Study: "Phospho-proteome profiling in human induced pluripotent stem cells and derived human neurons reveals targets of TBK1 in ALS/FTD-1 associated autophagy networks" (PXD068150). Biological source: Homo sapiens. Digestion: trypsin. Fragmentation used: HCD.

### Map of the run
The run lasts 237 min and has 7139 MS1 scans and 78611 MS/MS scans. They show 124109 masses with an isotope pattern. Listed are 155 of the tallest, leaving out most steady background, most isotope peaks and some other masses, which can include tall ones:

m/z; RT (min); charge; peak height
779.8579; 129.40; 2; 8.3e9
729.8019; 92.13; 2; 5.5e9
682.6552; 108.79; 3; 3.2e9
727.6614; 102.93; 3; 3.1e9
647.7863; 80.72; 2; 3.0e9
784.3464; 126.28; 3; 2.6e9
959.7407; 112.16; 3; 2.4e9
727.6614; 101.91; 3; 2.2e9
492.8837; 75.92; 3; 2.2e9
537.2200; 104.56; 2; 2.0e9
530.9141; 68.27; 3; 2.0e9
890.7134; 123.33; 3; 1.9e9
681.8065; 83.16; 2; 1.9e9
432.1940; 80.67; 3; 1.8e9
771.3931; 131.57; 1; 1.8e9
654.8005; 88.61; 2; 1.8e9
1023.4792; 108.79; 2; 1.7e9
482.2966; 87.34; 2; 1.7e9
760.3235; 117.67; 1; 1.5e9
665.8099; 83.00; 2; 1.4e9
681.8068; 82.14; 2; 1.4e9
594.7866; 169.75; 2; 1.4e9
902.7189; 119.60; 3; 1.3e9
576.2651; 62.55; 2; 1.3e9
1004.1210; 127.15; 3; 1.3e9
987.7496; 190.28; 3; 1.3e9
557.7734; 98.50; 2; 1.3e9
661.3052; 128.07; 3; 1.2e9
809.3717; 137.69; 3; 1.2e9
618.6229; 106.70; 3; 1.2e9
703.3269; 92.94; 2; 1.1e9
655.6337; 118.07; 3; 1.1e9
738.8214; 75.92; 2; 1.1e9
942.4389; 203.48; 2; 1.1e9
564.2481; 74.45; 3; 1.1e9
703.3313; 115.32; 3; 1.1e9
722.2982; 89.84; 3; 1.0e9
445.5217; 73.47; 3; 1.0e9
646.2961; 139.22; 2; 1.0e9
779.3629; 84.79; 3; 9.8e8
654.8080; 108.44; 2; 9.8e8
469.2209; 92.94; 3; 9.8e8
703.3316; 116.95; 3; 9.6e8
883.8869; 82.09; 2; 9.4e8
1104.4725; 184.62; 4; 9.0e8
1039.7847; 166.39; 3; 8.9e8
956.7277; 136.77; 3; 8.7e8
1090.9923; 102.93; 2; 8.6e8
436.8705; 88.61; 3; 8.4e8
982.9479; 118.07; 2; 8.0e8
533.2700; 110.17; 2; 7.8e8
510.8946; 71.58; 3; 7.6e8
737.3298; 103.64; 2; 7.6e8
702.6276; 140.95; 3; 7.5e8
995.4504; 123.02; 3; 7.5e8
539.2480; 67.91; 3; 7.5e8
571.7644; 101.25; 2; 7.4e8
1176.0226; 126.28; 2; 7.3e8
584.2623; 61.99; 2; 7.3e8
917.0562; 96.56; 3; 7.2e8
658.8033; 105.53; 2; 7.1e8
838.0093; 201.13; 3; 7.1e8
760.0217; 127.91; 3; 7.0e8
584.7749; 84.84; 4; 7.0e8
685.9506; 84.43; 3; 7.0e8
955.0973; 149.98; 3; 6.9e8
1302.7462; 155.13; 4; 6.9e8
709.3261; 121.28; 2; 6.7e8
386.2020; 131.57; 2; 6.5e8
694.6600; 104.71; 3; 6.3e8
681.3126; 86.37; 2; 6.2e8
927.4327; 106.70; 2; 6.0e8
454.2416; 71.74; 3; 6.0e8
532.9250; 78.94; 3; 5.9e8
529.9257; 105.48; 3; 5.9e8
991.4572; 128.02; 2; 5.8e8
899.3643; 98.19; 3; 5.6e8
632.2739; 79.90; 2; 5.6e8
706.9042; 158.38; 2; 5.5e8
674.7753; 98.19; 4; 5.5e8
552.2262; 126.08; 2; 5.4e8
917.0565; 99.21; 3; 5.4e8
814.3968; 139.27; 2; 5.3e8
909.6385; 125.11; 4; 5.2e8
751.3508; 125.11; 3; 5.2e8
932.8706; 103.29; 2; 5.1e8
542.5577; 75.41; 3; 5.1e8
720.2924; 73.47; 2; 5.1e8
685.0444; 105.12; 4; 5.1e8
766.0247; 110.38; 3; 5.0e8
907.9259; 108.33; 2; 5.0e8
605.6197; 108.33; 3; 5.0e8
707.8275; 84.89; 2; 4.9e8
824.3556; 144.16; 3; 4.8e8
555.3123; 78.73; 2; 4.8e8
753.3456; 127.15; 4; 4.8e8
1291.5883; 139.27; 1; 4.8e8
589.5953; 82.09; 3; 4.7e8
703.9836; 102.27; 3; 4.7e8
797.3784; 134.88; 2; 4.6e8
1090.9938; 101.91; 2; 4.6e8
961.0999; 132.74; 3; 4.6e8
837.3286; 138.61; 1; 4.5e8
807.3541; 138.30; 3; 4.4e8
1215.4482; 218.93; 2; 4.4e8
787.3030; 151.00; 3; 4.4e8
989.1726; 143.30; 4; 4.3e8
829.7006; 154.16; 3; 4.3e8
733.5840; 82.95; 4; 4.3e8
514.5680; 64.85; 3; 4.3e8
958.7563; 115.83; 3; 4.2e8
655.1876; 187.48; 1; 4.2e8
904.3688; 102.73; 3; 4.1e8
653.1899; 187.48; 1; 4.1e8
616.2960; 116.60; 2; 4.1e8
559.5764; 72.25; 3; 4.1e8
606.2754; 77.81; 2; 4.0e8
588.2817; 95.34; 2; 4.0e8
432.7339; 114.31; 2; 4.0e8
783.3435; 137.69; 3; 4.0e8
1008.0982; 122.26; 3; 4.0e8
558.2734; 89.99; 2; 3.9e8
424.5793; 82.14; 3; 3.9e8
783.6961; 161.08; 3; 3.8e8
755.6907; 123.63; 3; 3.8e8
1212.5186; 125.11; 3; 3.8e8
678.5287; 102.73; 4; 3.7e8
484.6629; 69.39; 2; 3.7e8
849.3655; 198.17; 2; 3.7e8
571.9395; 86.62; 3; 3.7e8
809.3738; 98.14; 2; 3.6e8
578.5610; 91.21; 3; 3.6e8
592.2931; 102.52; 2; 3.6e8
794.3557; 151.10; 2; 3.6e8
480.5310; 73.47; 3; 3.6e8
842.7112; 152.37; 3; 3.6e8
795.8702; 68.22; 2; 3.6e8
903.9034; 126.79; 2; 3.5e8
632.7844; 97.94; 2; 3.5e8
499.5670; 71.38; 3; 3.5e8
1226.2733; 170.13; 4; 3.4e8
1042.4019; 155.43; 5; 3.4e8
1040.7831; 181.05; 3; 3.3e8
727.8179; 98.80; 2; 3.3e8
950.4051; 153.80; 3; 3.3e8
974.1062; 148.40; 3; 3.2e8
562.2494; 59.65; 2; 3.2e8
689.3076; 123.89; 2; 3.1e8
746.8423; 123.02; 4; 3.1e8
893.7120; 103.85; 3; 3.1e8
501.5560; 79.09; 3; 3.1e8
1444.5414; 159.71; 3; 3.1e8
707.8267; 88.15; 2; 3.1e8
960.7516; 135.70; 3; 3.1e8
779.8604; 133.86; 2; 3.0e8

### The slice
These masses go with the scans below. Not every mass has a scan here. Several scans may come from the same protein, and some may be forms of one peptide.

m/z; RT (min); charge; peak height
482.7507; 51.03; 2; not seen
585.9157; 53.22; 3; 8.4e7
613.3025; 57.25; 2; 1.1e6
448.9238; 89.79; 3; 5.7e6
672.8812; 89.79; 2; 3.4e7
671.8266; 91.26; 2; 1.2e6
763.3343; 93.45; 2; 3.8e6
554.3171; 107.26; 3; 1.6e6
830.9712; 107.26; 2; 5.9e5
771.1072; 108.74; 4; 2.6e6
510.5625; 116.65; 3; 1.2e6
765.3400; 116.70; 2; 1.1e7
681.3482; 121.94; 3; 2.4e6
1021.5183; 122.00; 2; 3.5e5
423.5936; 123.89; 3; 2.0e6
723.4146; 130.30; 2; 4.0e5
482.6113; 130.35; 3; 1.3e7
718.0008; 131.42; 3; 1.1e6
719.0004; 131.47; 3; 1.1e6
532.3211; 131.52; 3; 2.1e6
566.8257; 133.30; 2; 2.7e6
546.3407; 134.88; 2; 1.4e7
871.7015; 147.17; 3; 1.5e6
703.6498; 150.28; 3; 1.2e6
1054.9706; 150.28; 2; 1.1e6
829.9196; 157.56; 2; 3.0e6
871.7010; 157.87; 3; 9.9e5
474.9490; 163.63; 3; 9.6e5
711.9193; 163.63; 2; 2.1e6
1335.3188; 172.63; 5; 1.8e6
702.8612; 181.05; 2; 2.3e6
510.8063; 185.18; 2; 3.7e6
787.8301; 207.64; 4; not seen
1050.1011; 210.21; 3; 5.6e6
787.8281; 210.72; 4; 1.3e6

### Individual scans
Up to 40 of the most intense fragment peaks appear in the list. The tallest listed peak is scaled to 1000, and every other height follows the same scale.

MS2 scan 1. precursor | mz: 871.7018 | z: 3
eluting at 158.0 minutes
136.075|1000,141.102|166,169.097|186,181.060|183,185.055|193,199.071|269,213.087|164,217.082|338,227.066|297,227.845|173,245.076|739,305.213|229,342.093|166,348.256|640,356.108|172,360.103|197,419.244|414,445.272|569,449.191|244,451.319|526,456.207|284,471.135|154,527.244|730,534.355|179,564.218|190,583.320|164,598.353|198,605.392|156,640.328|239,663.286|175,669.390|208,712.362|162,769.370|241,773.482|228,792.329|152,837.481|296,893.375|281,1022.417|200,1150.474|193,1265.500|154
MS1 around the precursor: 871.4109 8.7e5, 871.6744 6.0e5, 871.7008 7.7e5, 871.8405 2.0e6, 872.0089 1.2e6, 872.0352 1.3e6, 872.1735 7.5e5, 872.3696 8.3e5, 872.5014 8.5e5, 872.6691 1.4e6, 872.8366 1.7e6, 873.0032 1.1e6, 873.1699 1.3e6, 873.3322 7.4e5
Matched peaks: y3 +C[+57.0215]NR = 449.191, y4 +D = 564.218, y5 +V = 663.286, y6 +E = 792.329, y7 +T = 893.375, y8 +E = 1022.417, y10 +GA = 1150.474, y11 +D = 1265.500, b1 +[+304.2071]-C[+47.9847] = 456.207, b2 +A = 527.244, b3 +L = 640.328, b4 +E = 769.370, imm. Y = 136.075, intact tag = 305.213
Candidates:
* [+304.2071]-C[+47.9847]ALEDETYADGAETEVDC[+57.0215]NR	90%
From: Follistatin-related protein 1 (FSTL1, Q12841)

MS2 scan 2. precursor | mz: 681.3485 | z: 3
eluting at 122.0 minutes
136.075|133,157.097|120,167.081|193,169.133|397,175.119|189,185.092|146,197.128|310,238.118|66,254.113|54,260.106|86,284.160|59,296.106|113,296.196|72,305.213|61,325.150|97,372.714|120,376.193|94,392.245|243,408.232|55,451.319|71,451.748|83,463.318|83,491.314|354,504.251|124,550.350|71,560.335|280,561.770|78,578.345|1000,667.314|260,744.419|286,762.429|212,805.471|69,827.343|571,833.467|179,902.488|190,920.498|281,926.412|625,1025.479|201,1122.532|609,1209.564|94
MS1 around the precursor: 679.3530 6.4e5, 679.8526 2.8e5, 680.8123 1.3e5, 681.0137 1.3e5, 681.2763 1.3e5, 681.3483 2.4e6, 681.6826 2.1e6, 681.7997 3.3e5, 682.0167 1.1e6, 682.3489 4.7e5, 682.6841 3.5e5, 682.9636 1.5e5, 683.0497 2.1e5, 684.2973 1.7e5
Matched peaks: y1 +R = 175.119, y3 +SN = 376.193, y4 +Q = 504.251, y5 +Y = 667.314, y6 +C[+57.0215] = 827.343, y7 +V = 926.412, y8 +V = 1025.479, y9 +P = 1122.532, y9++ = 561.770, y10 +S = 1209.564, b1 +[+304.2071]-S = 392.245, b2 +V = 491.314, b3 +S = 578.345, b5 +PS = 762.429, b6 +A = 833.467, b7 +S = 920.498, b3-H2O = 560.335, b5-H2O = 744.419, b7-H2O = 902.488, a2 = 463.318, a3 = 550.350, a6 = 805.471, internal-SP-CO = 157.097, internal-SP-H2O = 167.081, internal-PV-CO = 169.133, internal-SP = 185.092, internal-PV = 197.128, internal-VC[+57.0215] = 260.106, internal-VSP = 284.160, internal-PVV = 296.196, imm. Y = 136.075, intact tag = 305.213
Candidates:
* [+304.2071]-SVSPSASPVVC[+57.0215]YQSNR	99%
From: Follistatin-related protein 1 (FSTL1, Q12841)

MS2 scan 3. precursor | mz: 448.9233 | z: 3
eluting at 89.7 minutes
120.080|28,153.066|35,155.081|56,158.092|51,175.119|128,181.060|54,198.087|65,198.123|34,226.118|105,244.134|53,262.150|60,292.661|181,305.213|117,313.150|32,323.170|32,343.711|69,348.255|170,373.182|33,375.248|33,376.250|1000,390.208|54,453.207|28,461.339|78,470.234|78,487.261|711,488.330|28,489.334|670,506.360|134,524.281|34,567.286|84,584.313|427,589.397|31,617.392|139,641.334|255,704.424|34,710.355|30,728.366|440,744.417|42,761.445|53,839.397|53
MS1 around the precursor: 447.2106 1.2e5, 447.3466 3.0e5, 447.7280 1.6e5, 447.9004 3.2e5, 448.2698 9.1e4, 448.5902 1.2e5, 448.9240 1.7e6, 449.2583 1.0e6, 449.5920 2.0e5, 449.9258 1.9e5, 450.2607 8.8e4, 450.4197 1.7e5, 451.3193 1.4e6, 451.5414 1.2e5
Matched peaks: y1 +R = 175.119, y2 +S = 262.150, y3 +Q = 390.208, y4 +P = 487.261, y4++ = 244.134, y5 +P = 584.313, y5++ = 292.661, y6 +G = 641.334, y7 +S = 728.366, b1 +[+304.2071]-A = 376.250, b2 +L = 489.334, b3 +Q = 617.392, b4 +S = 704.424, b5 +G = 761.445, y1-NH3 = 158.092, y3-NH3 = 373.182, y4-NH3 = 470.234, y5-NH3 = 567.286, y7-H2O = 710.355, y8-NH3 = 839.397, b5-NH3 = 744.417, a1 = 348.255, a2 = 461.339, a3 = 589.397, internal-GP = 155.081, internal-PQ-CO = 198.123, internal-PQ = 226.118, internal-PQS = 313.150, internal-PPQ = 323.170, intact tag = 305.213
Candidates:
* [+304.2071]-ALQSGPPQSR	99%
From: Insulin-like growth factor 2 mRNA-binding protein 3 (IGF2BP3, O00425)

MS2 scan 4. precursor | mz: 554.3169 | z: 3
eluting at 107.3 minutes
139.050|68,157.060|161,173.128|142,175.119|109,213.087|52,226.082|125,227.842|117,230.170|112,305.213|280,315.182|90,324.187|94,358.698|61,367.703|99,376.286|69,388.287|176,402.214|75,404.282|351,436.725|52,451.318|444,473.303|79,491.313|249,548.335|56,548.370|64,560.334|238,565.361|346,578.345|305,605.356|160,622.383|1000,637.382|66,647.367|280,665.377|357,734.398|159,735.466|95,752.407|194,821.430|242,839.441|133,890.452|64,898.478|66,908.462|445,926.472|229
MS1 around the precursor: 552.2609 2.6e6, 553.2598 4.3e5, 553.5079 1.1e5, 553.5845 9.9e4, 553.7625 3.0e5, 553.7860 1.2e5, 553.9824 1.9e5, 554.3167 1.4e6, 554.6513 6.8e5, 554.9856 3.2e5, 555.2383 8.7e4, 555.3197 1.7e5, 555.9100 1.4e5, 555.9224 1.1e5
Matched peaks: y1 +K[+304.2071] = 451.318, y2 +N = 565.361, y3 +G = 622.383, y4 +L = 735.466, b1 +[+304.2071]-V = 404.282, b2 +S = 491.313, b3 +S = 578.345, b4 +S = 665.377, b5 +S = 752.407, b6 +S = 839.441, b7 +S = 926.472, y2-NH3 = 548.335, y3-NH3 = 605.356, b2-H2O = 473.303, b3-H2O = 560.334, b4-H2O = 647.367, b5-H2O = 734.398, b6-H2O = 821.430, b7-H2O = 908.462, a1 = 376.286, a4 = 637.382, a7 = 898.478, intact tag = 305.213
Candidates:
* [+304.2071]-VSSSSSSLGNK[+304.2071]	99%
From: Zinc finger C2HC domain-containing protein 1A (ZC2HC1A, Q96GY0)

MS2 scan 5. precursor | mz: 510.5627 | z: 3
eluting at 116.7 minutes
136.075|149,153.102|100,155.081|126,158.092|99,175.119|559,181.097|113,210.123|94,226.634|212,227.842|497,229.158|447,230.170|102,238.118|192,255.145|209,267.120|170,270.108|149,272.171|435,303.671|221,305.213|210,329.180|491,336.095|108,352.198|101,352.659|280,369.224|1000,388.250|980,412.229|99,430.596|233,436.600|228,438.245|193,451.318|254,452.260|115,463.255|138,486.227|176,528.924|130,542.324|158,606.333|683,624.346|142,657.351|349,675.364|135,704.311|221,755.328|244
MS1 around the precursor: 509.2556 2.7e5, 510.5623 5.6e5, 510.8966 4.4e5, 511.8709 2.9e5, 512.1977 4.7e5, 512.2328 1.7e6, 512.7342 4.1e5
Matched peaks: y1 +R = 175.119, y2 +P = 272.171, y3 +P = 369.224, y6 +PGT[+79.9663] = 704.311, y6++ = 352.659, b1 +[+304.2071]-T[+79.9663] = 486.227, b4 +PGD = 755.328, y1-NH3 = 158.092, y2-NH3 = 255.145, y3-NH3 = 352.198, y4-H3PO4 = 452.260, y4-H3PO4++ = 226.634, y6-H3PO4 = 606.333, y6-H3PO4++ = 303.671, b3-H3PO4 = 542.324, b4-H3PO4 = 657.351, internal-PG = 155.081, internal-PGD = 270.108, internal-PGT[+79.9663] = 336.095, intact tag = 305.213
Candidates:
* [+304.2071]-T[+79.9663]PGDAPGT[+79.9663]PPR	99%
From: Undifferentiated embryonic cell transcription factor 1 (UTF1, Q5T230)

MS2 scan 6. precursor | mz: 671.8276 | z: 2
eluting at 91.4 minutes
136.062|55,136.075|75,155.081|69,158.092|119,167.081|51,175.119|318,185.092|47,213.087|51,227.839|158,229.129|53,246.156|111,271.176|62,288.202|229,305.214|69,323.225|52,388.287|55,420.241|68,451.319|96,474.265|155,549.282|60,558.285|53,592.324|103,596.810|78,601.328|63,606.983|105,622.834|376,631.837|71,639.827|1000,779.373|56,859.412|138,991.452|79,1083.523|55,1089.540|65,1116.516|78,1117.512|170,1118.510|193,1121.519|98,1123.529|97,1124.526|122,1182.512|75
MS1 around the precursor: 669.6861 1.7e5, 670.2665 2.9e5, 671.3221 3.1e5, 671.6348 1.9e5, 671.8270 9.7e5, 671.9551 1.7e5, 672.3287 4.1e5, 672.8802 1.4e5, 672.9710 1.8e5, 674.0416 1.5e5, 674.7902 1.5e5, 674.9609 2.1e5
Matched peaks: y1 +R = 175.119, y2 +L = 288.202, b1 +[+304.2071]-D = 420.241, b2 +E = 549.282, b4 +ET = 779.373, y1-NH3 = 158.092, y2-NH3 = 271.176, y5-CH4SO = 601.328, y7-CH4SO = 859.412, b6-CH4SO = 991.452, parent-CH4SO++ = 639.827, intact tag = 305.214
Candidates:
* [+304.2071]-DEETM[+15.9949]ELR	99%
From: Kinesin-like protein KIF3C (KIF3C, O14782)

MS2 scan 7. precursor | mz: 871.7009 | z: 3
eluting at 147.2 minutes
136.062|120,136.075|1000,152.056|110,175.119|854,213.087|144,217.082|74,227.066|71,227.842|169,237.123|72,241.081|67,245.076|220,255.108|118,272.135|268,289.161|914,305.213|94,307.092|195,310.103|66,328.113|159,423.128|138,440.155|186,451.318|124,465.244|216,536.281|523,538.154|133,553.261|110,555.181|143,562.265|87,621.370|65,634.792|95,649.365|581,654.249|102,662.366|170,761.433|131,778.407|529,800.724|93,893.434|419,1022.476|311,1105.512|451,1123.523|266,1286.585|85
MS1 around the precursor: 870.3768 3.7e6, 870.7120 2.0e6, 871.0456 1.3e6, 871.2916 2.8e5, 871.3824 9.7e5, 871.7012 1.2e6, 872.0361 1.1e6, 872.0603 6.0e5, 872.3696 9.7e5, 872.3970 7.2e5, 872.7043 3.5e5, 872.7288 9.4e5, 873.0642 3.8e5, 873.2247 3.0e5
Matched peaks: y1 +R = 175.119, y2 +N = 289.161, y3 +C[+47.9847] = 440.155, y4 +D = 555.181, y5 +V = 654.249, b1 +[+304.2071]-C[+57.0215] = 465.244, b2 +A = 536.281, b3 +L = 649.365, b4 +E = 778.407, b5 +D = 893.434, b6 +E = 1022.476, b7 +T = 1123.523, b8 +Y = 1286.585, y2-NH3 = 272.135, y3-NH3 = 423.128, y4-NH3 = 538.154, b7-H2O = 1105.512, a3 = 621.370, internal-ED-CO = 217.082, internal-ED-H2O = 227.066, internal-ED = 245.076, imm. Y = 136.075, intact tag = 305.213
Candidates:
* [+304.2071]-C[+57.0215]ALEDETYADGAETEVDC[+47.9847]NR	90%
From: Follistatin-related protein 1 (FSTL1, Q12841)

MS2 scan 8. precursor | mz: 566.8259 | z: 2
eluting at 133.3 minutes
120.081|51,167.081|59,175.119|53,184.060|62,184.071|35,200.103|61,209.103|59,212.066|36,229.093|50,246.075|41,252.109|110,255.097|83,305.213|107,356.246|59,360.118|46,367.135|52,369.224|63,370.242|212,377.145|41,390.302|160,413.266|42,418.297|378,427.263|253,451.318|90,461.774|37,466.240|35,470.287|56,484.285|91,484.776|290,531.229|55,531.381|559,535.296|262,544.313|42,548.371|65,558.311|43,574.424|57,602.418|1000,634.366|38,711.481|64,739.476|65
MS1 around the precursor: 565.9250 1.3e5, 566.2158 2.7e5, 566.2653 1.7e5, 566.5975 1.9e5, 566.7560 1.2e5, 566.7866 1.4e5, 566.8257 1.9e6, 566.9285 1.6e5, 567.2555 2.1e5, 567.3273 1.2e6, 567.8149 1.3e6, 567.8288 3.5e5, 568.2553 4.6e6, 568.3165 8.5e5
Matched peaks: y4 = 531.229, b1 +[+304.2071]-I = 418.297, b2 +L = 531.381, b3 +A = 602.418, b4 +H = 739.476, b4++ = 370.242, b5++ +N = 427.263, b6++ +N = 484.285, y3-NH3 = 377.145, a1 = 390.302, a3 = 574.424, a4 = 711.481, parent-NH3++ = 558.311, internal-AH = 209.103, internal-NN = 229.093, internal-HN = 252.109, imm. F = 120.081, intact tag = 305.213
Candidates:
* [+304.2071]-ILAHNNF	98%
From: Insulin-like growth factor 2 mRNA-binding protein 3 (IGF2BP3, O00425) (or a close relative)

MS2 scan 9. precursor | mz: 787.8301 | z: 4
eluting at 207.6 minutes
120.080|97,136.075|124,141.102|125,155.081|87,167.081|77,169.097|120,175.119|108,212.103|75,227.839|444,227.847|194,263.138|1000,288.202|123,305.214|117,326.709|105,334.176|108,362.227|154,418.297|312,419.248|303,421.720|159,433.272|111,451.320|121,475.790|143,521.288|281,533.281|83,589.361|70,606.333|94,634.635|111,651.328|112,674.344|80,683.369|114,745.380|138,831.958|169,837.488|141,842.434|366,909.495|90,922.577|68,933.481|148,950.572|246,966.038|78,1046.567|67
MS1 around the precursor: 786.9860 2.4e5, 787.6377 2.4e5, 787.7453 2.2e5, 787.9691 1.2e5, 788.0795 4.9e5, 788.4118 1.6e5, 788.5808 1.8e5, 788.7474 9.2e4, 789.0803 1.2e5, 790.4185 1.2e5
Matched peaks: y1 +R = 175.119, y2 +L = 288.202, y5 +QEE = 674.344, y6 +A = 745.380, y7 +P = 842.434, y7++ = 421.720, b2 +[+304.2071]-TD = 521.288, b6 = 933.481, b7 +L = 1046.567, b10-H3PO4++ = 683.369, intact tag = 305.214
Candidates:
* [+304.2071]-TDPSLDLHS[+79.9663]LS[+79.9663]S[+79.9663]AET[+79.9663]QPAQEELR	85%
* none of these	15%
From: Protein 4.1 (EPB41, P11171)

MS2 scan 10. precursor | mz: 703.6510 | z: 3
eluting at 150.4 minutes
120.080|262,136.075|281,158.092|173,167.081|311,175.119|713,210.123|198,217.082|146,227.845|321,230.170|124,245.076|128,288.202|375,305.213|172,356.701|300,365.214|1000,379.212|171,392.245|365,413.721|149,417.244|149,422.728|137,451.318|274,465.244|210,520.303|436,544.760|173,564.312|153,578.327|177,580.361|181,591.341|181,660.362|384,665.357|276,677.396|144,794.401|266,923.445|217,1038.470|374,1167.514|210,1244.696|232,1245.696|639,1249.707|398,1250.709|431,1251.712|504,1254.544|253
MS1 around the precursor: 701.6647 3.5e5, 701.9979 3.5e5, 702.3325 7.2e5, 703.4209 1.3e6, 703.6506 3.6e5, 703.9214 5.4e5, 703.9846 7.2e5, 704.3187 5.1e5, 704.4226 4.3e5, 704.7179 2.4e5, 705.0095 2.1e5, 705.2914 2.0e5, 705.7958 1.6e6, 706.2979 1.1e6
Matched peaks: y1 +R = 175.119, y2 +L = 288.202, y3 +E = 417.244, y4 +F = 564.312, y5 +T = 665.357, y6 +E = 794.401, y7 +E = 923.445, y8 +D = 1038.470, y9 +E = 1167.514, y10 +S = 1254.544, b1 +[+304.2071]-S = 392.245, b2 +Q = 520.303, b3 +A = 591.341, y1-NH3 = 158.092, b4-H3PO4 = 660.362, internal-SE = 217.082, internal-ED = 245.076, imm. F = 120.080, intact tag = 305.213
Candidates:
* [+304.2071]-SQAS[+79.9663]PSEDEETFELR	99%
From: BTB/POZ domain-containing adapter for CUL3-mediated RhoA degradation protein 2 (TNFAIP1, Q13829)

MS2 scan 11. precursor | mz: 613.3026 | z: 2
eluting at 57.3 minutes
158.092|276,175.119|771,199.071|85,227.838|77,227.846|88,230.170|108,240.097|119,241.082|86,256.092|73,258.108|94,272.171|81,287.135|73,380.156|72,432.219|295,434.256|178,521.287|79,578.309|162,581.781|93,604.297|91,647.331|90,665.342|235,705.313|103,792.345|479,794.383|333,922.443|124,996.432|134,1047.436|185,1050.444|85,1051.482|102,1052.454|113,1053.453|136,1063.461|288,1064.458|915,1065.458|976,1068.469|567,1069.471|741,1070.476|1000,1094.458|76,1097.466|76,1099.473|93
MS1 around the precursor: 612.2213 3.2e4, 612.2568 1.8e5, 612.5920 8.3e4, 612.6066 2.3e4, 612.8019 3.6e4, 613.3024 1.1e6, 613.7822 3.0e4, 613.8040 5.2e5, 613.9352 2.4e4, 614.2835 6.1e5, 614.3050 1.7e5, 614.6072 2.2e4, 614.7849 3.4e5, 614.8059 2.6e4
Matched peaks: y1 +R = 175.119, y3 +QE = 432.219, y6 +GSE = 705.313, y7 +S = 792.345, b1 +[+304.2071]-E = 434.256, b2 +S = 521.287, b3 +G = 578.309, b4 +S = 665.342, b5 +E = 794.383, b6 +Q = 922.443, b7 +E = 1051.482, y1-NH3 = 158.092, y2-NH3 = 287.135, b4-H2O = 647.331, parent-H2O++ = 604.297
Candidates:
* [+304.2071]-ESGSEQER	99%
From: Protein RRP5 homolog (PDCD11, Q14690)

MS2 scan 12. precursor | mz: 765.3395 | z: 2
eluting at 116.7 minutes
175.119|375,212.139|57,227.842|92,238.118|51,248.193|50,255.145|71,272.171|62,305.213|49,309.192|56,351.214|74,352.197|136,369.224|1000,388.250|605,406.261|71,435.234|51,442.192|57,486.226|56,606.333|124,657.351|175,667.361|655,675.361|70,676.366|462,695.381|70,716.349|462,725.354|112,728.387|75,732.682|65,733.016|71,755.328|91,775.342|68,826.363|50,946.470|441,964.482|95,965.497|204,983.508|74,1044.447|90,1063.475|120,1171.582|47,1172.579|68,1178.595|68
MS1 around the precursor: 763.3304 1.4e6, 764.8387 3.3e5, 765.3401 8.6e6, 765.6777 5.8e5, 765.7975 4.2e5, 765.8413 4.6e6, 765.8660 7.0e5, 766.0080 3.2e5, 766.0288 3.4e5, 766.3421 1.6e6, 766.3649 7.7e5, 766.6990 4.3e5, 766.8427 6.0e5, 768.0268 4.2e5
Same neutral mass as scan 5, in a different charge state and at about the same time. Recurring here: that scan's b1, b4, y1, y2 and y3.
Matched peaks: y1 +R = 175.119, y2 +P = 272.171, y3 +P = 369.224, y7 = 775.342, y10 +PGD = 1044.447, b1 +[+304.2071]-T[+79.9663] = 486.226, b4 +PGD = 755.328, b5 +A = 826.363, y2-NH3 = 255.145, y3-H2O = 351.214, y3-NH3 = 352.197, y6-H3PO4 = 606.333, y10-H3PO4 = 946.470, b4-H3PO4 = 657.351, b5-H3PO4 = 728.387, b8-H3PO4 = 1063.475, parent-H3PO4++ = 716.349, intact tag = 305.213
Candidates:
* [+304.2071]-T[+79.9663]PGDAPGT[+79.9663]PPR	99%
From: Undifferentiated embryonic cell transcription factor 1 (UTF1, Q5T230)

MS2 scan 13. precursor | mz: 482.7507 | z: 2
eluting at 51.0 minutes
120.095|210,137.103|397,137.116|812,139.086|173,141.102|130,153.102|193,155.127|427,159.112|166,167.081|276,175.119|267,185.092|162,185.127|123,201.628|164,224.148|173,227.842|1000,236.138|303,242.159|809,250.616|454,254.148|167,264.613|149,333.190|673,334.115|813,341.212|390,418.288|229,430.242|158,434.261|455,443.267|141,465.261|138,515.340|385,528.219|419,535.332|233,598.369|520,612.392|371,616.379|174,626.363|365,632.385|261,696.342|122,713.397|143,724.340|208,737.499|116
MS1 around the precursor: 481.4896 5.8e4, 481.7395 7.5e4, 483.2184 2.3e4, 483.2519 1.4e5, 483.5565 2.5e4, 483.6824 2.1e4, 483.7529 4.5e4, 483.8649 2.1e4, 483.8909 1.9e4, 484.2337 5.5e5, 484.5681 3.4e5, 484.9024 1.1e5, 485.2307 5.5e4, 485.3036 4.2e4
Matched peaks: -
Candidates: unassigned

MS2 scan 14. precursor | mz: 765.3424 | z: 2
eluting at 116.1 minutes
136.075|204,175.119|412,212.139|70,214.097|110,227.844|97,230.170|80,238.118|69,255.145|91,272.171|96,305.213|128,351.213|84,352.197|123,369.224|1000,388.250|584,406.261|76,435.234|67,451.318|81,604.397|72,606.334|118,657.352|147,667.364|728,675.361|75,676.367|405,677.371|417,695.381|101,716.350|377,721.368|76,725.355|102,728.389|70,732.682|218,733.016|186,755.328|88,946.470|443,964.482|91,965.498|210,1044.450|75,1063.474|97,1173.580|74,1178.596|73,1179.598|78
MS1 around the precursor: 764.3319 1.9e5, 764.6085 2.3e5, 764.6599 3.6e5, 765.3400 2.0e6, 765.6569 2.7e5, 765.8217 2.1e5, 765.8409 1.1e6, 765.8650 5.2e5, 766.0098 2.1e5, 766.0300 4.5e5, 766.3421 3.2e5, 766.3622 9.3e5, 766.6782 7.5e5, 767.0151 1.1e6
Same neutral mass as scan 5, in a different charge state. Recurring here: that scan's b4, y1, y2 and y3.
Matched peaks: y1 +R = 175.119, y2 +P = 272.171, y3 +P = 369.224, y10 = 1044.450, b4 = 755.328, y2-NH3 = 255.145, y3-H2O = 351.213, y3-NH3 = 352.197, y6-H3PO4 = 606.334, y7-H3PO4 = 677.371, y10-H3PO4 = 946.470, b4-H3PO4 = 657.352, b5-H3PO4 = 728.389, b8-H3PO4 = 1063.474, parent-H3PO4++ = 716.350, intact tag = 305.213
Candidates:
* [+304.2071]-T[+79.9663]PGDAPGT[+79.9663]PPR	99%
From: Undifferentiated embryonic cell transcription factor 1 (UTF1, Q5T230)

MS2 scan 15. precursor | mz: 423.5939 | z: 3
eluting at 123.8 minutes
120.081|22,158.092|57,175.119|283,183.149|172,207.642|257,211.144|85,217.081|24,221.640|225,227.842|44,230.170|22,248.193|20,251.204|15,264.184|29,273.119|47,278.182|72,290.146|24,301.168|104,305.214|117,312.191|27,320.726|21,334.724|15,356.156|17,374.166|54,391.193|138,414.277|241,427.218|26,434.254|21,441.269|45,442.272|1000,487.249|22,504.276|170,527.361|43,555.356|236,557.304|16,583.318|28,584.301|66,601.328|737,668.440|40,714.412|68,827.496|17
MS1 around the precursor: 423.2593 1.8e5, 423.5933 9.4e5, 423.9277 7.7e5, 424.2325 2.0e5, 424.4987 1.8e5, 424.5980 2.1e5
Matched peaks: y1 +R = 175.119, y2 +D = 290.146, y3 +T = 391.193, y4 +L = 504.276, y5 +P = 601.328, y5++ = 301.168, y6 +L = 714.412, y7 +L = 827.496, b1 +[+304.2071]-H = 442.272, b1++ = 221.640, b2 +L = 555.356, b2++ = 278.182, b3 +L = 668.440, b3++ = 334.724, y1-NH3 = 158.092, y2-NH3 = 273.119, y3-NH3 = 374.166, y4-NH3 = 487.249, y5-H2O = 583.318, y5-NH3 = 584.301, a1 = 414.277, a2 = 527.361, internal-LP-CO = 183.149, internal-LP = 211.144, internal-TD = 217.081, internal-PLT = 312.191, internal-PLTD = 427.218, intact tag = 305.214
Candidates:
* [+304.2071]-HLLPLTDR	99%
From: Integrin beta-5 (ITGB5, P18084)

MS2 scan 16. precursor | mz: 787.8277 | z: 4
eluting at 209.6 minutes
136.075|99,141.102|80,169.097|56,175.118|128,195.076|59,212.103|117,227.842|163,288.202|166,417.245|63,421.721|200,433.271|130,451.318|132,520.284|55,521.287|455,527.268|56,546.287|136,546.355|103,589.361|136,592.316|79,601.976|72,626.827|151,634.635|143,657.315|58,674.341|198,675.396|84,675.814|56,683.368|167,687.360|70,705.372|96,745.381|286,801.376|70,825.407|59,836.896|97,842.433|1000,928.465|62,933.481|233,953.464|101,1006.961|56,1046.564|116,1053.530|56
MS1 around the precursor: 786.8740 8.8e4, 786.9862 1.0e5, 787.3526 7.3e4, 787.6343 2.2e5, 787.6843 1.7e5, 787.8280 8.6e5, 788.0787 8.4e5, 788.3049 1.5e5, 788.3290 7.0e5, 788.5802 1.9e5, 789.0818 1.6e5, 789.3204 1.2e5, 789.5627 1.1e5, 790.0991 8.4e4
The same precursor as scan 9, but 2 min later. Recurring here: that scan's b6, b7, y1, y2, y5, y6, y7 and y7++.
Matched peaks: y1 +R = 175.118, y2 +L = 288.202, y3 +E = 417.245, y4 +E = 546.287, y5 +Q = 674.341, y6 +A = 745.381, y7 +P = 842.433, y7++ = 421.721, b2 +[+304.2071]-TD = 521.287, b4 +PS = 705.372, b6 +LD = 933.481, b7 +L = 1046.564, b8++ +H = 592.316, b9++ +S[+79.9663] = 675.814, y5-NH3 = 657.315, y7-NH3 = 825.407, y8-NH3 = 953.464, y9-H3PO4 = 1053.530, y9-H3PO4++ = 527.268, b4-H2O = 687.360, b9-H3PO4++ = 626.827, b10-H3PO4++ = 683.368, internal-PA-CO = 141.102, internal-PA = 169.097
Candidates:
* [+304.2071]-TDPSLDLHS[+79.9663]LS[+79.9663]S[+79.9663]AET[+79.9663]QPAQEELR	98%
From: Protein 4.1 (EPB41, P11171)

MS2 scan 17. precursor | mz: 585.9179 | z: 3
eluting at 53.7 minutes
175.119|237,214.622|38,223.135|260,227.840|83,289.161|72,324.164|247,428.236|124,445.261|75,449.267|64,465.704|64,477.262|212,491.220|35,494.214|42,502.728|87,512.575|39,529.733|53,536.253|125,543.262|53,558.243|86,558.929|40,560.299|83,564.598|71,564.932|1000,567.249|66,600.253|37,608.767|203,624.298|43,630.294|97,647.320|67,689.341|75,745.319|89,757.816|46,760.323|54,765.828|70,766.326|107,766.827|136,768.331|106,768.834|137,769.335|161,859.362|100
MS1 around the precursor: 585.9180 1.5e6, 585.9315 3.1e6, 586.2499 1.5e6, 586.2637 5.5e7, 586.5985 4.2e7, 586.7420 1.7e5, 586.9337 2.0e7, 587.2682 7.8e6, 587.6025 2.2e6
Matched peaks: -
Candidates: no confident match

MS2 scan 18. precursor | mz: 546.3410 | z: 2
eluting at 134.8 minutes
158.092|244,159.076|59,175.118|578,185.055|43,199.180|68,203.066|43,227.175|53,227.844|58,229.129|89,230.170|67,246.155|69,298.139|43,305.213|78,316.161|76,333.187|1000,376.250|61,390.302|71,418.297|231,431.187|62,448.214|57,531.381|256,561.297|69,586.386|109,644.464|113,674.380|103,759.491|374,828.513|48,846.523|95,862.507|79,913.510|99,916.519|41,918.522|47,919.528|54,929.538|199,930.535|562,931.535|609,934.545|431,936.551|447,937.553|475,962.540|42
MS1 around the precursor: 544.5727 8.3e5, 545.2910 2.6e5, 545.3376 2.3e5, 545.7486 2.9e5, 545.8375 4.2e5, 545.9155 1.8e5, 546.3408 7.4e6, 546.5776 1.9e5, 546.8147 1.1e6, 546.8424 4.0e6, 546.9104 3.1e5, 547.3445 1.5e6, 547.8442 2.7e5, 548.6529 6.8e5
Matched peaks: y1 +R = 175.118, y2 +A = 246.155, y3 +S = 333.187, y4 +D = 448.214, y5 +L = 561.297, y6 +I = 674.380, b1 +[+304.2071]-L = 418.297, b2 +I = 531.381, b3 +L = 644.464, b4 +D = 759.491, b5 +S = 846.523, y1-NH3 = 158.092, y2-NH3 = 229.129, y3-NH3 = 316.161, y4-NH3 = 431.187, b5-H2O = 828.513, a1 = 390.302, internal-SA = 159.076, internal-DS-H2O = 185.055, internal-IL-CO = 199.180, internal-DS = 203.066, internal-IL = 227.175, intact tag = 305.213
Candidates:
* [+304.2071]-LILDSAR	99%
From: Transketolase (TKT, P29401)

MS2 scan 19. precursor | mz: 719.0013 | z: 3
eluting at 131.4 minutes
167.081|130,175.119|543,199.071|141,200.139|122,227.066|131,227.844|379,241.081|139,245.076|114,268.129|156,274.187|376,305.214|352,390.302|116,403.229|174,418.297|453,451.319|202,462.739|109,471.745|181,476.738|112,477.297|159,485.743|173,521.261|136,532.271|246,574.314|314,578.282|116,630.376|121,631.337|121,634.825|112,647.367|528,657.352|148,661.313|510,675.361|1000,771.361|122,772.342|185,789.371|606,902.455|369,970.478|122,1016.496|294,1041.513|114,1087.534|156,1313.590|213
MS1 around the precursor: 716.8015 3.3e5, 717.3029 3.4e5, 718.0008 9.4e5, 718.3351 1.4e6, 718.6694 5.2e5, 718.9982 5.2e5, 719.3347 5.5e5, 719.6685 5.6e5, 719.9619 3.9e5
Matched peaks: y1 +R = 175.119, b1 +[+304.2071]-L = 418.297, b3 +PD = 630.376, a1 = 390.302, intact tag = 305.214
Candidates:
* [+304.2071]-LPDSDDDEDEETAIQR selected as M+3	30%
* none of these	70%
From: Abscission/NoCut checkpoint regulator (ZFYVE19, Q96K21), if the peptide is right

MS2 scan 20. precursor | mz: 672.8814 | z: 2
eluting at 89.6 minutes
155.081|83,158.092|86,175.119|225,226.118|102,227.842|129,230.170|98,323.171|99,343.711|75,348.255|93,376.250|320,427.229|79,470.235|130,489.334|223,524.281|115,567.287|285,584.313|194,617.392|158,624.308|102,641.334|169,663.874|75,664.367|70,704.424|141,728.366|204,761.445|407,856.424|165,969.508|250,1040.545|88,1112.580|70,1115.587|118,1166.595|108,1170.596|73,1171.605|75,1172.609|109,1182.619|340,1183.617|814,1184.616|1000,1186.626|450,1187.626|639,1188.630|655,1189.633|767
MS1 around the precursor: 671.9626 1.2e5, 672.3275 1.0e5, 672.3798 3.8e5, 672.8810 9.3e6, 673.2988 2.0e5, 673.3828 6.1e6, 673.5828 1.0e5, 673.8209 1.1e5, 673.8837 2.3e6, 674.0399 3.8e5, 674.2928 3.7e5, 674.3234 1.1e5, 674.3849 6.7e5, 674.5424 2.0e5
The same neutral mass as scan 3, in a different charge state and at about the same time. The peaks in common include that scan's b2, b3, b4, b5, y1, y5, y6 and y7.
Matched peaks: y1 +R = 175.119, y5 = 584.313, y6 +G = 641.334, y7 +S = 728.366, y8 +Q = 856.424, y9 +L = 969.508, b1 +[+304.2071]-A = 376.250, b2 +L = 489.334, b3 +Q = 617.392, b4 +S = 704.424, b5 +G = 761.445, y1-NH3 = 158.092, y4-NH3 = 470.235, y5-NH3 = 567.287, y6-NH3 = 624.308, a1 = 348.255, parent-H2O++ = 663.874, parent-NH3++ = 664.367, internal-PPQ = 323.171
Candidates:
* [+304.2071]-ALQSGPPQSR	99%
From: Insulin-like growth factor 2 mRNA-binding protein 3 (IGF2BP3, O00425)

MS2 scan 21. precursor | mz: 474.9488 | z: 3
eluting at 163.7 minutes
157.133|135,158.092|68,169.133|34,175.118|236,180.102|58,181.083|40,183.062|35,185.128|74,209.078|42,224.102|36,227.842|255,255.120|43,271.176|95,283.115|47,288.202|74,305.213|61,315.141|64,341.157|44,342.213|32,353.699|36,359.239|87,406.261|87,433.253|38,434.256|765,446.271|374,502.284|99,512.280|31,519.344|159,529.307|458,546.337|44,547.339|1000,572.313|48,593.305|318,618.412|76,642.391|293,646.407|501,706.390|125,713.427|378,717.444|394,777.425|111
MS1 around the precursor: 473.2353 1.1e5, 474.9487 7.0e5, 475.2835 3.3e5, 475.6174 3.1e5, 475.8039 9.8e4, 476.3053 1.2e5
Matched peaks: y1 +R = 175.118, y2 +I = 288.202, y3 +A = 359.239, y4 +S = 446.271, y5 +M[+15.9949] = 593.305, y6 +L = 706.390, y6++ = 353.699, y7 +A = 777.425, b1 +[+304.2071]-E = 434.256, b2 +L = 547.339, b3 +V = 646.407, b4 +A = 717.444, y1-NH3 = 158.092, y2-NH3 = 271.176, y3-NH3 = 342.213, y5-CH4SO = 529.307, y6-CH4SO = 642.391, y7-CH4SO = 713.427, a1 = 406.261, a2 = 519.344, a3 = 618.412, internal-AL-CO = 157.133, internal-AL = 185.128, intact tag = 305.213
Candidates:
* [+304.2071]-ELVALM[+15.9949]SAIR	99%
From: Leukotriene A-4 hydrolase (LTA4H, P09960)

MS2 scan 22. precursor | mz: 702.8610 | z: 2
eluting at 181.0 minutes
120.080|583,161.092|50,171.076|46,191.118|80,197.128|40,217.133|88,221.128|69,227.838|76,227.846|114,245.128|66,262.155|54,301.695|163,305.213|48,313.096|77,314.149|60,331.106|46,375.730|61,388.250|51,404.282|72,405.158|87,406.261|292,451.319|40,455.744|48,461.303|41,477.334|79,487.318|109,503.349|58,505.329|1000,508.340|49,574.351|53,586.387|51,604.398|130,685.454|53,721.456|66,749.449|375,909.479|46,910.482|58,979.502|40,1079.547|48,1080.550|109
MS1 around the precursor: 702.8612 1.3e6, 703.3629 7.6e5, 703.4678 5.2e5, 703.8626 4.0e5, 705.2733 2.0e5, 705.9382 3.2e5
Matched peaks: y2 +AA = 161.092, b1 +[+304.2071]-T = 406.261, b2 +V = 505.329, b4 +PF = 749.449, b5 +C[+57.0215] = 909.479, b2-H2O = 487.318, b7-H2O = 1079.547, a2 = 477.334, a4 = 721.456, internal-VP = 197.128, internal-PF-CO = 217.133, internal-PF = 245.128, internal-PFC[+57.0215] = 405.158, imm. F = 120.080, intact tag = 305.213
Candidates:
* [+304.2071]-TVPFC[+57.0215]STFAA	99%
From: Transketolase (TKT, P29401)

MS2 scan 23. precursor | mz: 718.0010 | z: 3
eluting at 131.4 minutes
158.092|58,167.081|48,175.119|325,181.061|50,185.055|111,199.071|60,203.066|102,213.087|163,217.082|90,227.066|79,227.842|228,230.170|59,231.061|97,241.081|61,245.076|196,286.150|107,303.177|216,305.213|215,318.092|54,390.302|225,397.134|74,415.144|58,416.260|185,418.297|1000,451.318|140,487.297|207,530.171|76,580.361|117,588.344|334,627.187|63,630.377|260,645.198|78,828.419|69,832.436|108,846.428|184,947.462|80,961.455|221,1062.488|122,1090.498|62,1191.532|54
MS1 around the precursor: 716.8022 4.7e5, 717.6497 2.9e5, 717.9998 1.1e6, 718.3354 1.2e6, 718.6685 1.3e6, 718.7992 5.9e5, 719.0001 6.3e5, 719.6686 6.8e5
Matched peaks: y1 +R = 175.119, y2 +Q = 303.177, y3 +I = 416.260, y4 +A = 487.297, y5 +T = 588.344, y7 +EE = 846.428, y8 +D = 961.455, y9 +E = 1090.498, b1 +[+304.2071]-L = 418.297, b3 +PD = 630.377, b5 +SD = 832.436, b6 +D = 947.462, b7 +D = 1062.488, b8 +E = 1191.532, y1-NH3 = 158.092, y2-NH3 = 286.150, y7-H2O = 828.419, a1 = 390.302, internal-DS-H2O = 185.055, internal-DS = 203.066, internal-PD = 213.087, internal-DE-CO = 217.082, internal-DE-H2O = 227.066, internal-DD = 231.061, internal-DE = 245.076, internal-DSD = 318.092, internal-PDSD = 415.144, internal-PDSDD = 530.171, internal-PDSDDD = 645.198, intact tag = 305.213
Candidates:
* [+304.2071]-LPDSDDDEDEETAIQR	99%
From: Abscission/NoCut checkpoint regulator (ZFYVE19, Q96K21)

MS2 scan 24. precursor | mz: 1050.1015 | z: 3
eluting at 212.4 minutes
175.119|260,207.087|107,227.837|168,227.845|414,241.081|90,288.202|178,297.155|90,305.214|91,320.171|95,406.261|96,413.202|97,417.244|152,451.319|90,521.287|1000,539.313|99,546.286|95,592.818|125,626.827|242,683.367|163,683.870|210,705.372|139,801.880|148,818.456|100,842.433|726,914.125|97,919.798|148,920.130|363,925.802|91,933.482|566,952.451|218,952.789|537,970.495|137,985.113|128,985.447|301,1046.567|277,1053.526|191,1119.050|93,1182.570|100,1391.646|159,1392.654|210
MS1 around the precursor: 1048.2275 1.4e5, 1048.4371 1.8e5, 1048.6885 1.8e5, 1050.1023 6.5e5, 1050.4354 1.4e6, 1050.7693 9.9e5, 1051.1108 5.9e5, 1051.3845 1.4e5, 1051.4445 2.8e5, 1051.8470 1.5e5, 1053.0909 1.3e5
The same neutral mass as scan 16, in a different charge state, but 3 min later. Shared peaks include that scan's b4, b6, b7, y1, y2, y3, y4 and y7.
Matched peaks: y1 +R = 175.119, y2 +L = 288.202, y3 +E = 417.244, y4 +E = 546.286, y7 +PAQ = 842.433, y8 +Q = 970.495, b1 +[+304.2071]-T = 406.261, b2 +D = 521.287, b4 +PS = 705.372, b5 +L = 818.456, b6 +D = 933.482, b7 +L = 1046.567, y9-H3PO4 = 1053.526, y10-H3PO4 = 1182.570, b9-H3PO4++ = 626.827, b10-H3PO4++ = 683.367, internal-QPA = 297.155, internal-DPSL = 413.202, intact tag = 305.214, b10-H3PO4++ isotope = 683.870
Candidates:
* [+304.2071]-TDPSLDLHS[+79.9663]LS[+79.9663]S[+79.9663]AET[+79.9663]QPAQEELR	95%
From: Protein 4.1 (EPB41, P11171)

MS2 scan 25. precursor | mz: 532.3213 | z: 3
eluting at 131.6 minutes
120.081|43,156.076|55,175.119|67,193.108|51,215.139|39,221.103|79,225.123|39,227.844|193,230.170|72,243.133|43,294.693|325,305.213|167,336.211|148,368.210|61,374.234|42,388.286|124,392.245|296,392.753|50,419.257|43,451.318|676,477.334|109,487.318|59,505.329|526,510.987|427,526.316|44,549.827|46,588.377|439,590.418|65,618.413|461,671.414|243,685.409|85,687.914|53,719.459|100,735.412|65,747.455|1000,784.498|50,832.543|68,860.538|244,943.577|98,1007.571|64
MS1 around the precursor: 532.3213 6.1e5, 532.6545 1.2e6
Matched peaks: y1 +K[+304.2071] = 451.318, y2 +H = 588.377, y2++ = 294.693, y3 +M[+15.9949] = 735.412, y3++ = 368.210, b1 +[+304.2071]-S = 392.245, b2 +I = 505.329, b3 +L = 618.413, b4 +E = 747.455, b5 +I = 860.538, b6 +M[+15.9949] = 1007.571, y3-CH4SO = 671.414, y3-CH4SO++ = 336.211, y4-CH4SO = 784.498, b2-H2O = 487.318, b6-CH4SO = 943.577, a2 = 477.334, a3 = 590.418, a4 = 719.459, a5 = 832.543, parent-CH4SO+++ = 510.987, parent-H2O+++ = 526.316, internal-LE-CO = 215.139, internal-LE-H2O = 225.123, internal-LE = 243.133, intact tag = 305.213
Candidates:
* [+304.2071]-SILEIM[+15.9949]HK[+304.2071]	99%
From: Insulin-like growth factor 2 mRNA-binding protein 3 (IGF2BP3, O00425)

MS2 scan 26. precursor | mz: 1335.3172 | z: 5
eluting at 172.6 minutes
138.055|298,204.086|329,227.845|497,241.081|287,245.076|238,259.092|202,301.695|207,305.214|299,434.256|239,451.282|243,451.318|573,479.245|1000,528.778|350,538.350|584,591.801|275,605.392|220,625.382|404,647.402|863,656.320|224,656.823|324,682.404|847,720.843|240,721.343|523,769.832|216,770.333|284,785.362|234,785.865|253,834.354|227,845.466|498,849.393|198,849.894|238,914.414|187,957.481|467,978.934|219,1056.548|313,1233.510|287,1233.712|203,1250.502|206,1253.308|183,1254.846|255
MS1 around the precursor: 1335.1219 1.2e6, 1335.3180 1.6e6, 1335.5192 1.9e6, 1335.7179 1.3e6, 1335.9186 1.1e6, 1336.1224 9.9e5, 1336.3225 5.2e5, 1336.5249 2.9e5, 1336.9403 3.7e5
Matched peaks: -
Candidates: not identified

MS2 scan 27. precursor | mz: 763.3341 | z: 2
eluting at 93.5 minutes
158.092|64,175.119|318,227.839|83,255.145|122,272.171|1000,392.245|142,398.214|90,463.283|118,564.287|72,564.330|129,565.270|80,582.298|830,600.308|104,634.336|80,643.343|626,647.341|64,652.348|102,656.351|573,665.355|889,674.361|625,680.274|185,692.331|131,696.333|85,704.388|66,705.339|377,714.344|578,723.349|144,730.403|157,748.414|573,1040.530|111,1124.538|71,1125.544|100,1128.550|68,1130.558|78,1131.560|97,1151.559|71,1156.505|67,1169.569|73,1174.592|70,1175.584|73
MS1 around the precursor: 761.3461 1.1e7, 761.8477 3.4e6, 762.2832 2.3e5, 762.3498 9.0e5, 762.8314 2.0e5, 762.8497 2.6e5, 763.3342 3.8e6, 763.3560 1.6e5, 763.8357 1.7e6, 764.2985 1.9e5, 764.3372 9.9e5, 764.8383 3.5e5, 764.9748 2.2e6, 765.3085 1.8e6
Matched peaks: y1 +R = 175.119, y2 +P = 272.171, y6 = 680.274, b1 +[+304.2071]-S = 392.245, b2 +A = 463.283, b3 +T = 564.330, y1-NH3 = 158.092, y2-NH3 = 255.145, y4-H3PO4 = 398.214, y6-H3PO4 = 582.298, b5-H3PO4 = 748.414, parent-H3PO4++ = 714.344
Candidates:
* [+304.2071]-SATTT[+79.9663]PSGS[+79.9663]PR	75%
* [+304.2071]-SATT[+79.9663]TPSGS[+79.9663]PR	10%
* none of these	15%
The peaks do not settle the modification site.
From: AP2-associated protein kinase 1 (AAK1, Q2M2I8)

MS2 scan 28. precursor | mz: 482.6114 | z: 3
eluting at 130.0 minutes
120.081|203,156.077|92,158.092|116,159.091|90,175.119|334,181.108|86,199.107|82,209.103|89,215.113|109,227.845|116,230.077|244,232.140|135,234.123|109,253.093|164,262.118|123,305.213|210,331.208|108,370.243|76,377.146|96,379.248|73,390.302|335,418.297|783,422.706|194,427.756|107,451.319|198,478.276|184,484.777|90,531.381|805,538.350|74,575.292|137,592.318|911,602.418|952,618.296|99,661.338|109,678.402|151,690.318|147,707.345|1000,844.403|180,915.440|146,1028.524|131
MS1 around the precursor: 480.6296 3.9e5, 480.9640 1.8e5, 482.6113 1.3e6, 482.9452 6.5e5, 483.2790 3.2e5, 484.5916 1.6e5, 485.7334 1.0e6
Compared with scan 8, this peptide measures about 313.18 Da heavier. Shared peaks include scan 8's b1, b2, b3 and b4++. Moved by the same mass: scan 8's y4 to 844.403 (y7 here).
Matched peaks: y1 +R = 175.119, y2 +G = 232.140, y3 +V = 331.208, y4 +F = 478.276, y5 +N = 592.318, y6 +N[+0.9840] = 707.345, y7 +H = 844.403, y7++ = 422.706, y8 +A = 915.440, y9 +L = 1028.524, b1 +[+304.2071]-I = 418.297, b2 +L = 531.381, b3 +A = 602.418, b4++ +H = 370.243, b5++ +N[+0.9840] = 427.756, b6++ +N = 484.777, y1-NH3 = 158.092, y2-NH3 = 215.113, y5-NH3 = 575.292, y6-NH3 = 690.318, a1 = 390.302, internal-AH-CO = 181.108, internal-AH = 209.103, internal-N[+0.9840]N = 230.077, internal-NF-CO = 234.123, internal-HN[+0.9840] = 253.093, internal-NF = 262.118, internal-N[+0.9840]NF = 377.146, imm. F = 120.081, intact tag = 305.213
Candidates:
* [+304.2071]-ILAHN[+0.9840]NFVGR	99%
From: Insulin-like growth factor 2 mRNA-binding protein 3 (IGF2BP3, O00425) (or a close relative)

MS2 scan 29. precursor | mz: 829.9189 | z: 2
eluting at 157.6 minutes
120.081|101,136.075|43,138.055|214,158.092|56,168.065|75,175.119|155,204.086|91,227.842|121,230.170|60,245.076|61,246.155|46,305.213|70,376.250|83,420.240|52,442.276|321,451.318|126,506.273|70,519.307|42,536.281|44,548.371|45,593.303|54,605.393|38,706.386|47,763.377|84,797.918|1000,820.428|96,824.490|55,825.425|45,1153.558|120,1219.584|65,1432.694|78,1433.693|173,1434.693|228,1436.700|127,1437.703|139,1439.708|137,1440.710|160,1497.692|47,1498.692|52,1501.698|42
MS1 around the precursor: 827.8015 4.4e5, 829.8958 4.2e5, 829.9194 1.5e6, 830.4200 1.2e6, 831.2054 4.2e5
Matched peaks: y1 +R = 175.119, y2 +A = 246.155, y4 +LM[+15.9949] = 506.273, b1 +[+304.2071]-A = 376.250, b2 +C[+57.0215] = 536.281, b3 +G = 593.303, b4 +L = 706.386, b5 +N = 820.428, b8 +FAD = 1153.558, y1-NH3 = 158.092, y4-CH4SO = 442.276, y11-CH4SO = 1219.584, parent-CH4SO++ = 797.918, imm. F = 120.081, intact tag = 305.213
Candidates:
* [+304.2071]-AC[+57.0215]GLNFADLM[+15.9949]AR	99%
From: Synaptic vesicle membrane protein VAT-1 homolog (VAT1, Q99536)

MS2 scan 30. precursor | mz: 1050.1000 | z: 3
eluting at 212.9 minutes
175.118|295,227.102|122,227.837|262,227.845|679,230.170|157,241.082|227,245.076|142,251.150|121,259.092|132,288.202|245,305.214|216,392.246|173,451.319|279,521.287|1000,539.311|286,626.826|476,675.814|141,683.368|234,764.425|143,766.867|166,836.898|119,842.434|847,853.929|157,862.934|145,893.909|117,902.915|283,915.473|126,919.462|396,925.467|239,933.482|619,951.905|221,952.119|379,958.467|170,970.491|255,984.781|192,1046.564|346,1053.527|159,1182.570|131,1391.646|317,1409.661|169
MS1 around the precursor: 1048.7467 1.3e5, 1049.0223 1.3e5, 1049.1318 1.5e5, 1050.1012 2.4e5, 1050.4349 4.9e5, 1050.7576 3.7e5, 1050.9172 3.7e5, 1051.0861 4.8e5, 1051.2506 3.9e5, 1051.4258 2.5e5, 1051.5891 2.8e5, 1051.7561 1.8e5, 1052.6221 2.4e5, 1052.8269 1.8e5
Same neutral mass as scan 16, in a different charge state, but 3 min later. Recurring here: scan 16's b2, b6, b7, b9++, y1, y2 and y7.
Matched peaks: y1 +R = 175.118, y2 +L = 288.202, y7 = 842.434, y8 +Q = 970.491, b2 +[+304.2071]-TD = 521.287, b6 = 933.482, b7 +L = 1046.564, b9++ +HS[+79.9663] = 675.814, y9-H3PO4 = 1053.527, y10-H3PO4 = 1182.570, b6-H2O = 915.473, b9-H3PO4++ = 626.826, b10-H3PO4++ = 683.368, b11-H3PO4++ = 766.867, internal-EE-H2O = 241.082, internal-LH = 251.150, internal-EE = 259.092, intact tag = 305.214
Candidates:
* [+304.2071]-TDPSLDLHS[+79.9663]LS[+79.9663]S[+79.9663]AET[+79.9663]QPAQEELR	98%
From: Protein 4.1 (EPB41, P11171)

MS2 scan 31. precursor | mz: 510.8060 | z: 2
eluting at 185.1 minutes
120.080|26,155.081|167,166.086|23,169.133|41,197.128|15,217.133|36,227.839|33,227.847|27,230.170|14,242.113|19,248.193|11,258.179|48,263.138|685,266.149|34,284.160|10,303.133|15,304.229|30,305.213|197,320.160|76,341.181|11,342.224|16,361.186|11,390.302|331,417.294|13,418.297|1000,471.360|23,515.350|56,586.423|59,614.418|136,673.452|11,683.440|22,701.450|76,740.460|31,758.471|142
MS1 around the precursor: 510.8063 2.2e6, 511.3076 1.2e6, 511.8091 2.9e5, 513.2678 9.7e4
Matched peaks: y1 +F = 166.086, y2 +P = 263.138, y3 +G = 320.160, b1 +[+304.2071]-I = 418.297, b2 +P = 515.350, b3 +V = 614.418, b4 +S = 701.450, b5 +G = 758.471, b4-H2O = 683.440, b5-H2O = 740.460, a1 = 390.302, a3 = 586.423, a4 = 673.452, internal-GP = 155.081, internal-PV-CO = 169.133, internal-PV = 197.128, internal-SGP = 242.113, internal-PVS-H2O = 266.149, internal-PVS = 284.160, internal-PVSG = 341.181, imm. F = 120.080, intact tag = 305.213
Candidates:
* [+304.2071]-IPVSGPF	99%
From: Insulin-like growth factor 2 mRNA-binding protein 3 (IGF2BP3, O00425)

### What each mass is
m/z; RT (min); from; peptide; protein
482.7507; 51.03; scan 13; unassigned; -
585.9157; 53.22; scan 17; unassigned; -
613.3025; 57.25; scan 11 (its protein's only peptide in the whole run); [+304.2071]-ESGSEQER; PDCD11 (rests on one peptide)
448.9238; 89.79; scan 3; [+304.2071]-ALQSGPPQSR; IGF2BP3
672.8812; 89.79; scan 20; [+304.2071]-ALQSGPPQSR; IGF2BP3
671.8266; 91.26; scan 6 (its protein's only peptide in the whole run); [+304.2071]-DEETM[+15.9949]ELR; KIF3C (rests on one peptide)
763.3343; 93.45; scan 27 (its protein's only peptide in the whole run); [+304.2071]-SATTT[+79.9663]PSGS[+79.9663]PR (site uncertain); AAK1 (rests on one peptide)
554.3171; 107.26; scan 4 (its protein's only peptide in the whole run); [+304.2071]-VSSSSSSLGNK[+304.2071]; ZC2HC1A (rests on one peptide)
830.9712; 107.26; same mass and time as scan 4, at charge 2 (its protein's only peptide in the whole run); [+304.2071]-VSSSSSSLGNK[+304.2071]; ZC2HC1A (rests on one peptide)
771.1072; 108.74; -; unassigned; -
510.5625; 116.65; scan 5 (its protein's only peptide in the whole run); [+304.2071]-T[+79.9663]PGDAPGT[+79.9663]PPR; UTF1 (rests on one peptide)
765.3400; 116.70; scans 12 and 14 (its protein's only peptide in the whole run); [+304.2071]-T[+79.9663]PGDAPGT[+79.9663]PPR; UTF1 (rests on one peptide)
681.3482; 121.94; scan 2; [+304.2071]-SVSPSASPVVC[+57.0215]YQSNR; FSTL1
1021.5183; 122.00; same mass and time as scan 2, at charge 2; [+304.2071]-SVSPSASPVVC[+57.0215]YQSNR; FSTL1
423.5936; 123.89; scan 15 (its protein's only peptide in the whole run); [+304.2071]-HLLPLTDR; ITGB5 (rests on one peptide)
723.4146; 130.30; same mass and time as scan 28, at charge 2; [+304.2071]-ILAHN[+0.9840]NFVGR; IGF2BP3 (or a close relative)
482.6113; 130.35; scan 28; [+304.2071]-ILAHN[+0.9840]NFVGR; IGF2BP3 (or a close relative)
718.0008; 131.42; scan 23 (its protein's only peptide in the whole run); [+304.2071]-LPDSDDDEDEETAIQR; ZFYVE19 (rests on one peptide)
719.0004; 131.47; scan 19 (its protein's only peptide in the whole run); [+304.2071]-LPDSDDDEDEETAIQR selected as M+3 (only a guess); ZFYVE19, if the peptide is right (rests on one peptide)
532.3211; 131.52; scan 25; [+304.2071]-SILEIM[+15.9949]HK[+304.2071]; IGF2BP3
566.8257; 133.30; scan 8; [+304.2071]-ILAHNNF; IGF2BP3 (or a close relative)
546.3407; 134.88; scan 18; [+304.2071]-LILDSAR; TKT
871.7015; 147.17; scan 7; [+304.2071]-C[+57.0215]ALEDETYADGAETEVDC[+47.9847]NR; FSTL1
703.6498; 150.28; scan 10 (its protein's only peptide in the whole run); [+304.2071]-SQAS[+79.9663]PSEDEETFELR; TNFAIP1 (rests on one peptide)
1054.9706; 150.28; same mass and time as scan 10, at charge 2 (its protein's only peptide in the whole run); [+304.2071]-SQAS[+79.9663]PSEDEETFELR; TNFAIP1 (rests on one peptide)
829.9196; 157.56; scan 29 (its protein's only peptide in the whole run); [+304.2071]-AC[+57.0215]GLNFADLM[+15.9949]AR; VAT1 (rests on one peptide)
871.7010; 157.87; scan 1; [+304.2071]-C[+47.9847]ALEDETYADGAETEVDC[+57.0215]NR; FSTL1
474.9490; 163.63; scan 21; [+304.2071]-ELVALM[+15.9949]SAIR; LTA4H
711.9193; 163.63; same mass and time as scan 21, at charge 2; [+304.2071]-ELVALM[+15.9949]SAIR; LTA4H
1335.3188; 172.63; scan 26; unassigned; -
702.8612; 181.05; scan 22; [+304.2071]-TVPFC[+57.0215]STFAA; TKT
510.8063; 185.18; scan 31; [+304.2071]-IPVSGPF; IGF2BP3
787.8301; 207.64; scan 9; [+304.2071]-TDPSLDLHS[+79.9663]LS[+79.9663]S[+79.9663]AET[+79.9663]QPAQEELR; EPB41
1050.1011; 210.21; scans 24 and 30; [+304.2071]-TDPSLDLHS[+79.9663]LS[+79.9663]S[+79.9663]AET[+79.9663]QPAQEELR; EPB41
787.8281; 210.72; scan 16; [+304.2071]-TDPSLDLHS[+79.9663]LS[+79.9663]S[+79.9663]AET[+79.9663]QPAQEELR; EPB41

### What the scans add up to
- Scans 1, 2 and 7: 2 peptides of Follistatin-related protein 1 (FSTL1, Q12841). These scans cover residues 103-118 and 233-252 of its 308 residues.
- Scans 3, 8, 20, 25, 28 and 31: 5 peptides of Insulin-like growth factor 2 mRNA-binding protein 3 (IGF2BP3, O00425). These scans cover residues 27-33, 259-266, 281-290 and 568-577 of its 579 residues. 2 of the peptides could also come from a close relative.
- Scans 18 and 22: 2 peptides of Transketolase (TKT, P29401). These scans cover residues 382-391 and 544-550 of its 623 residues.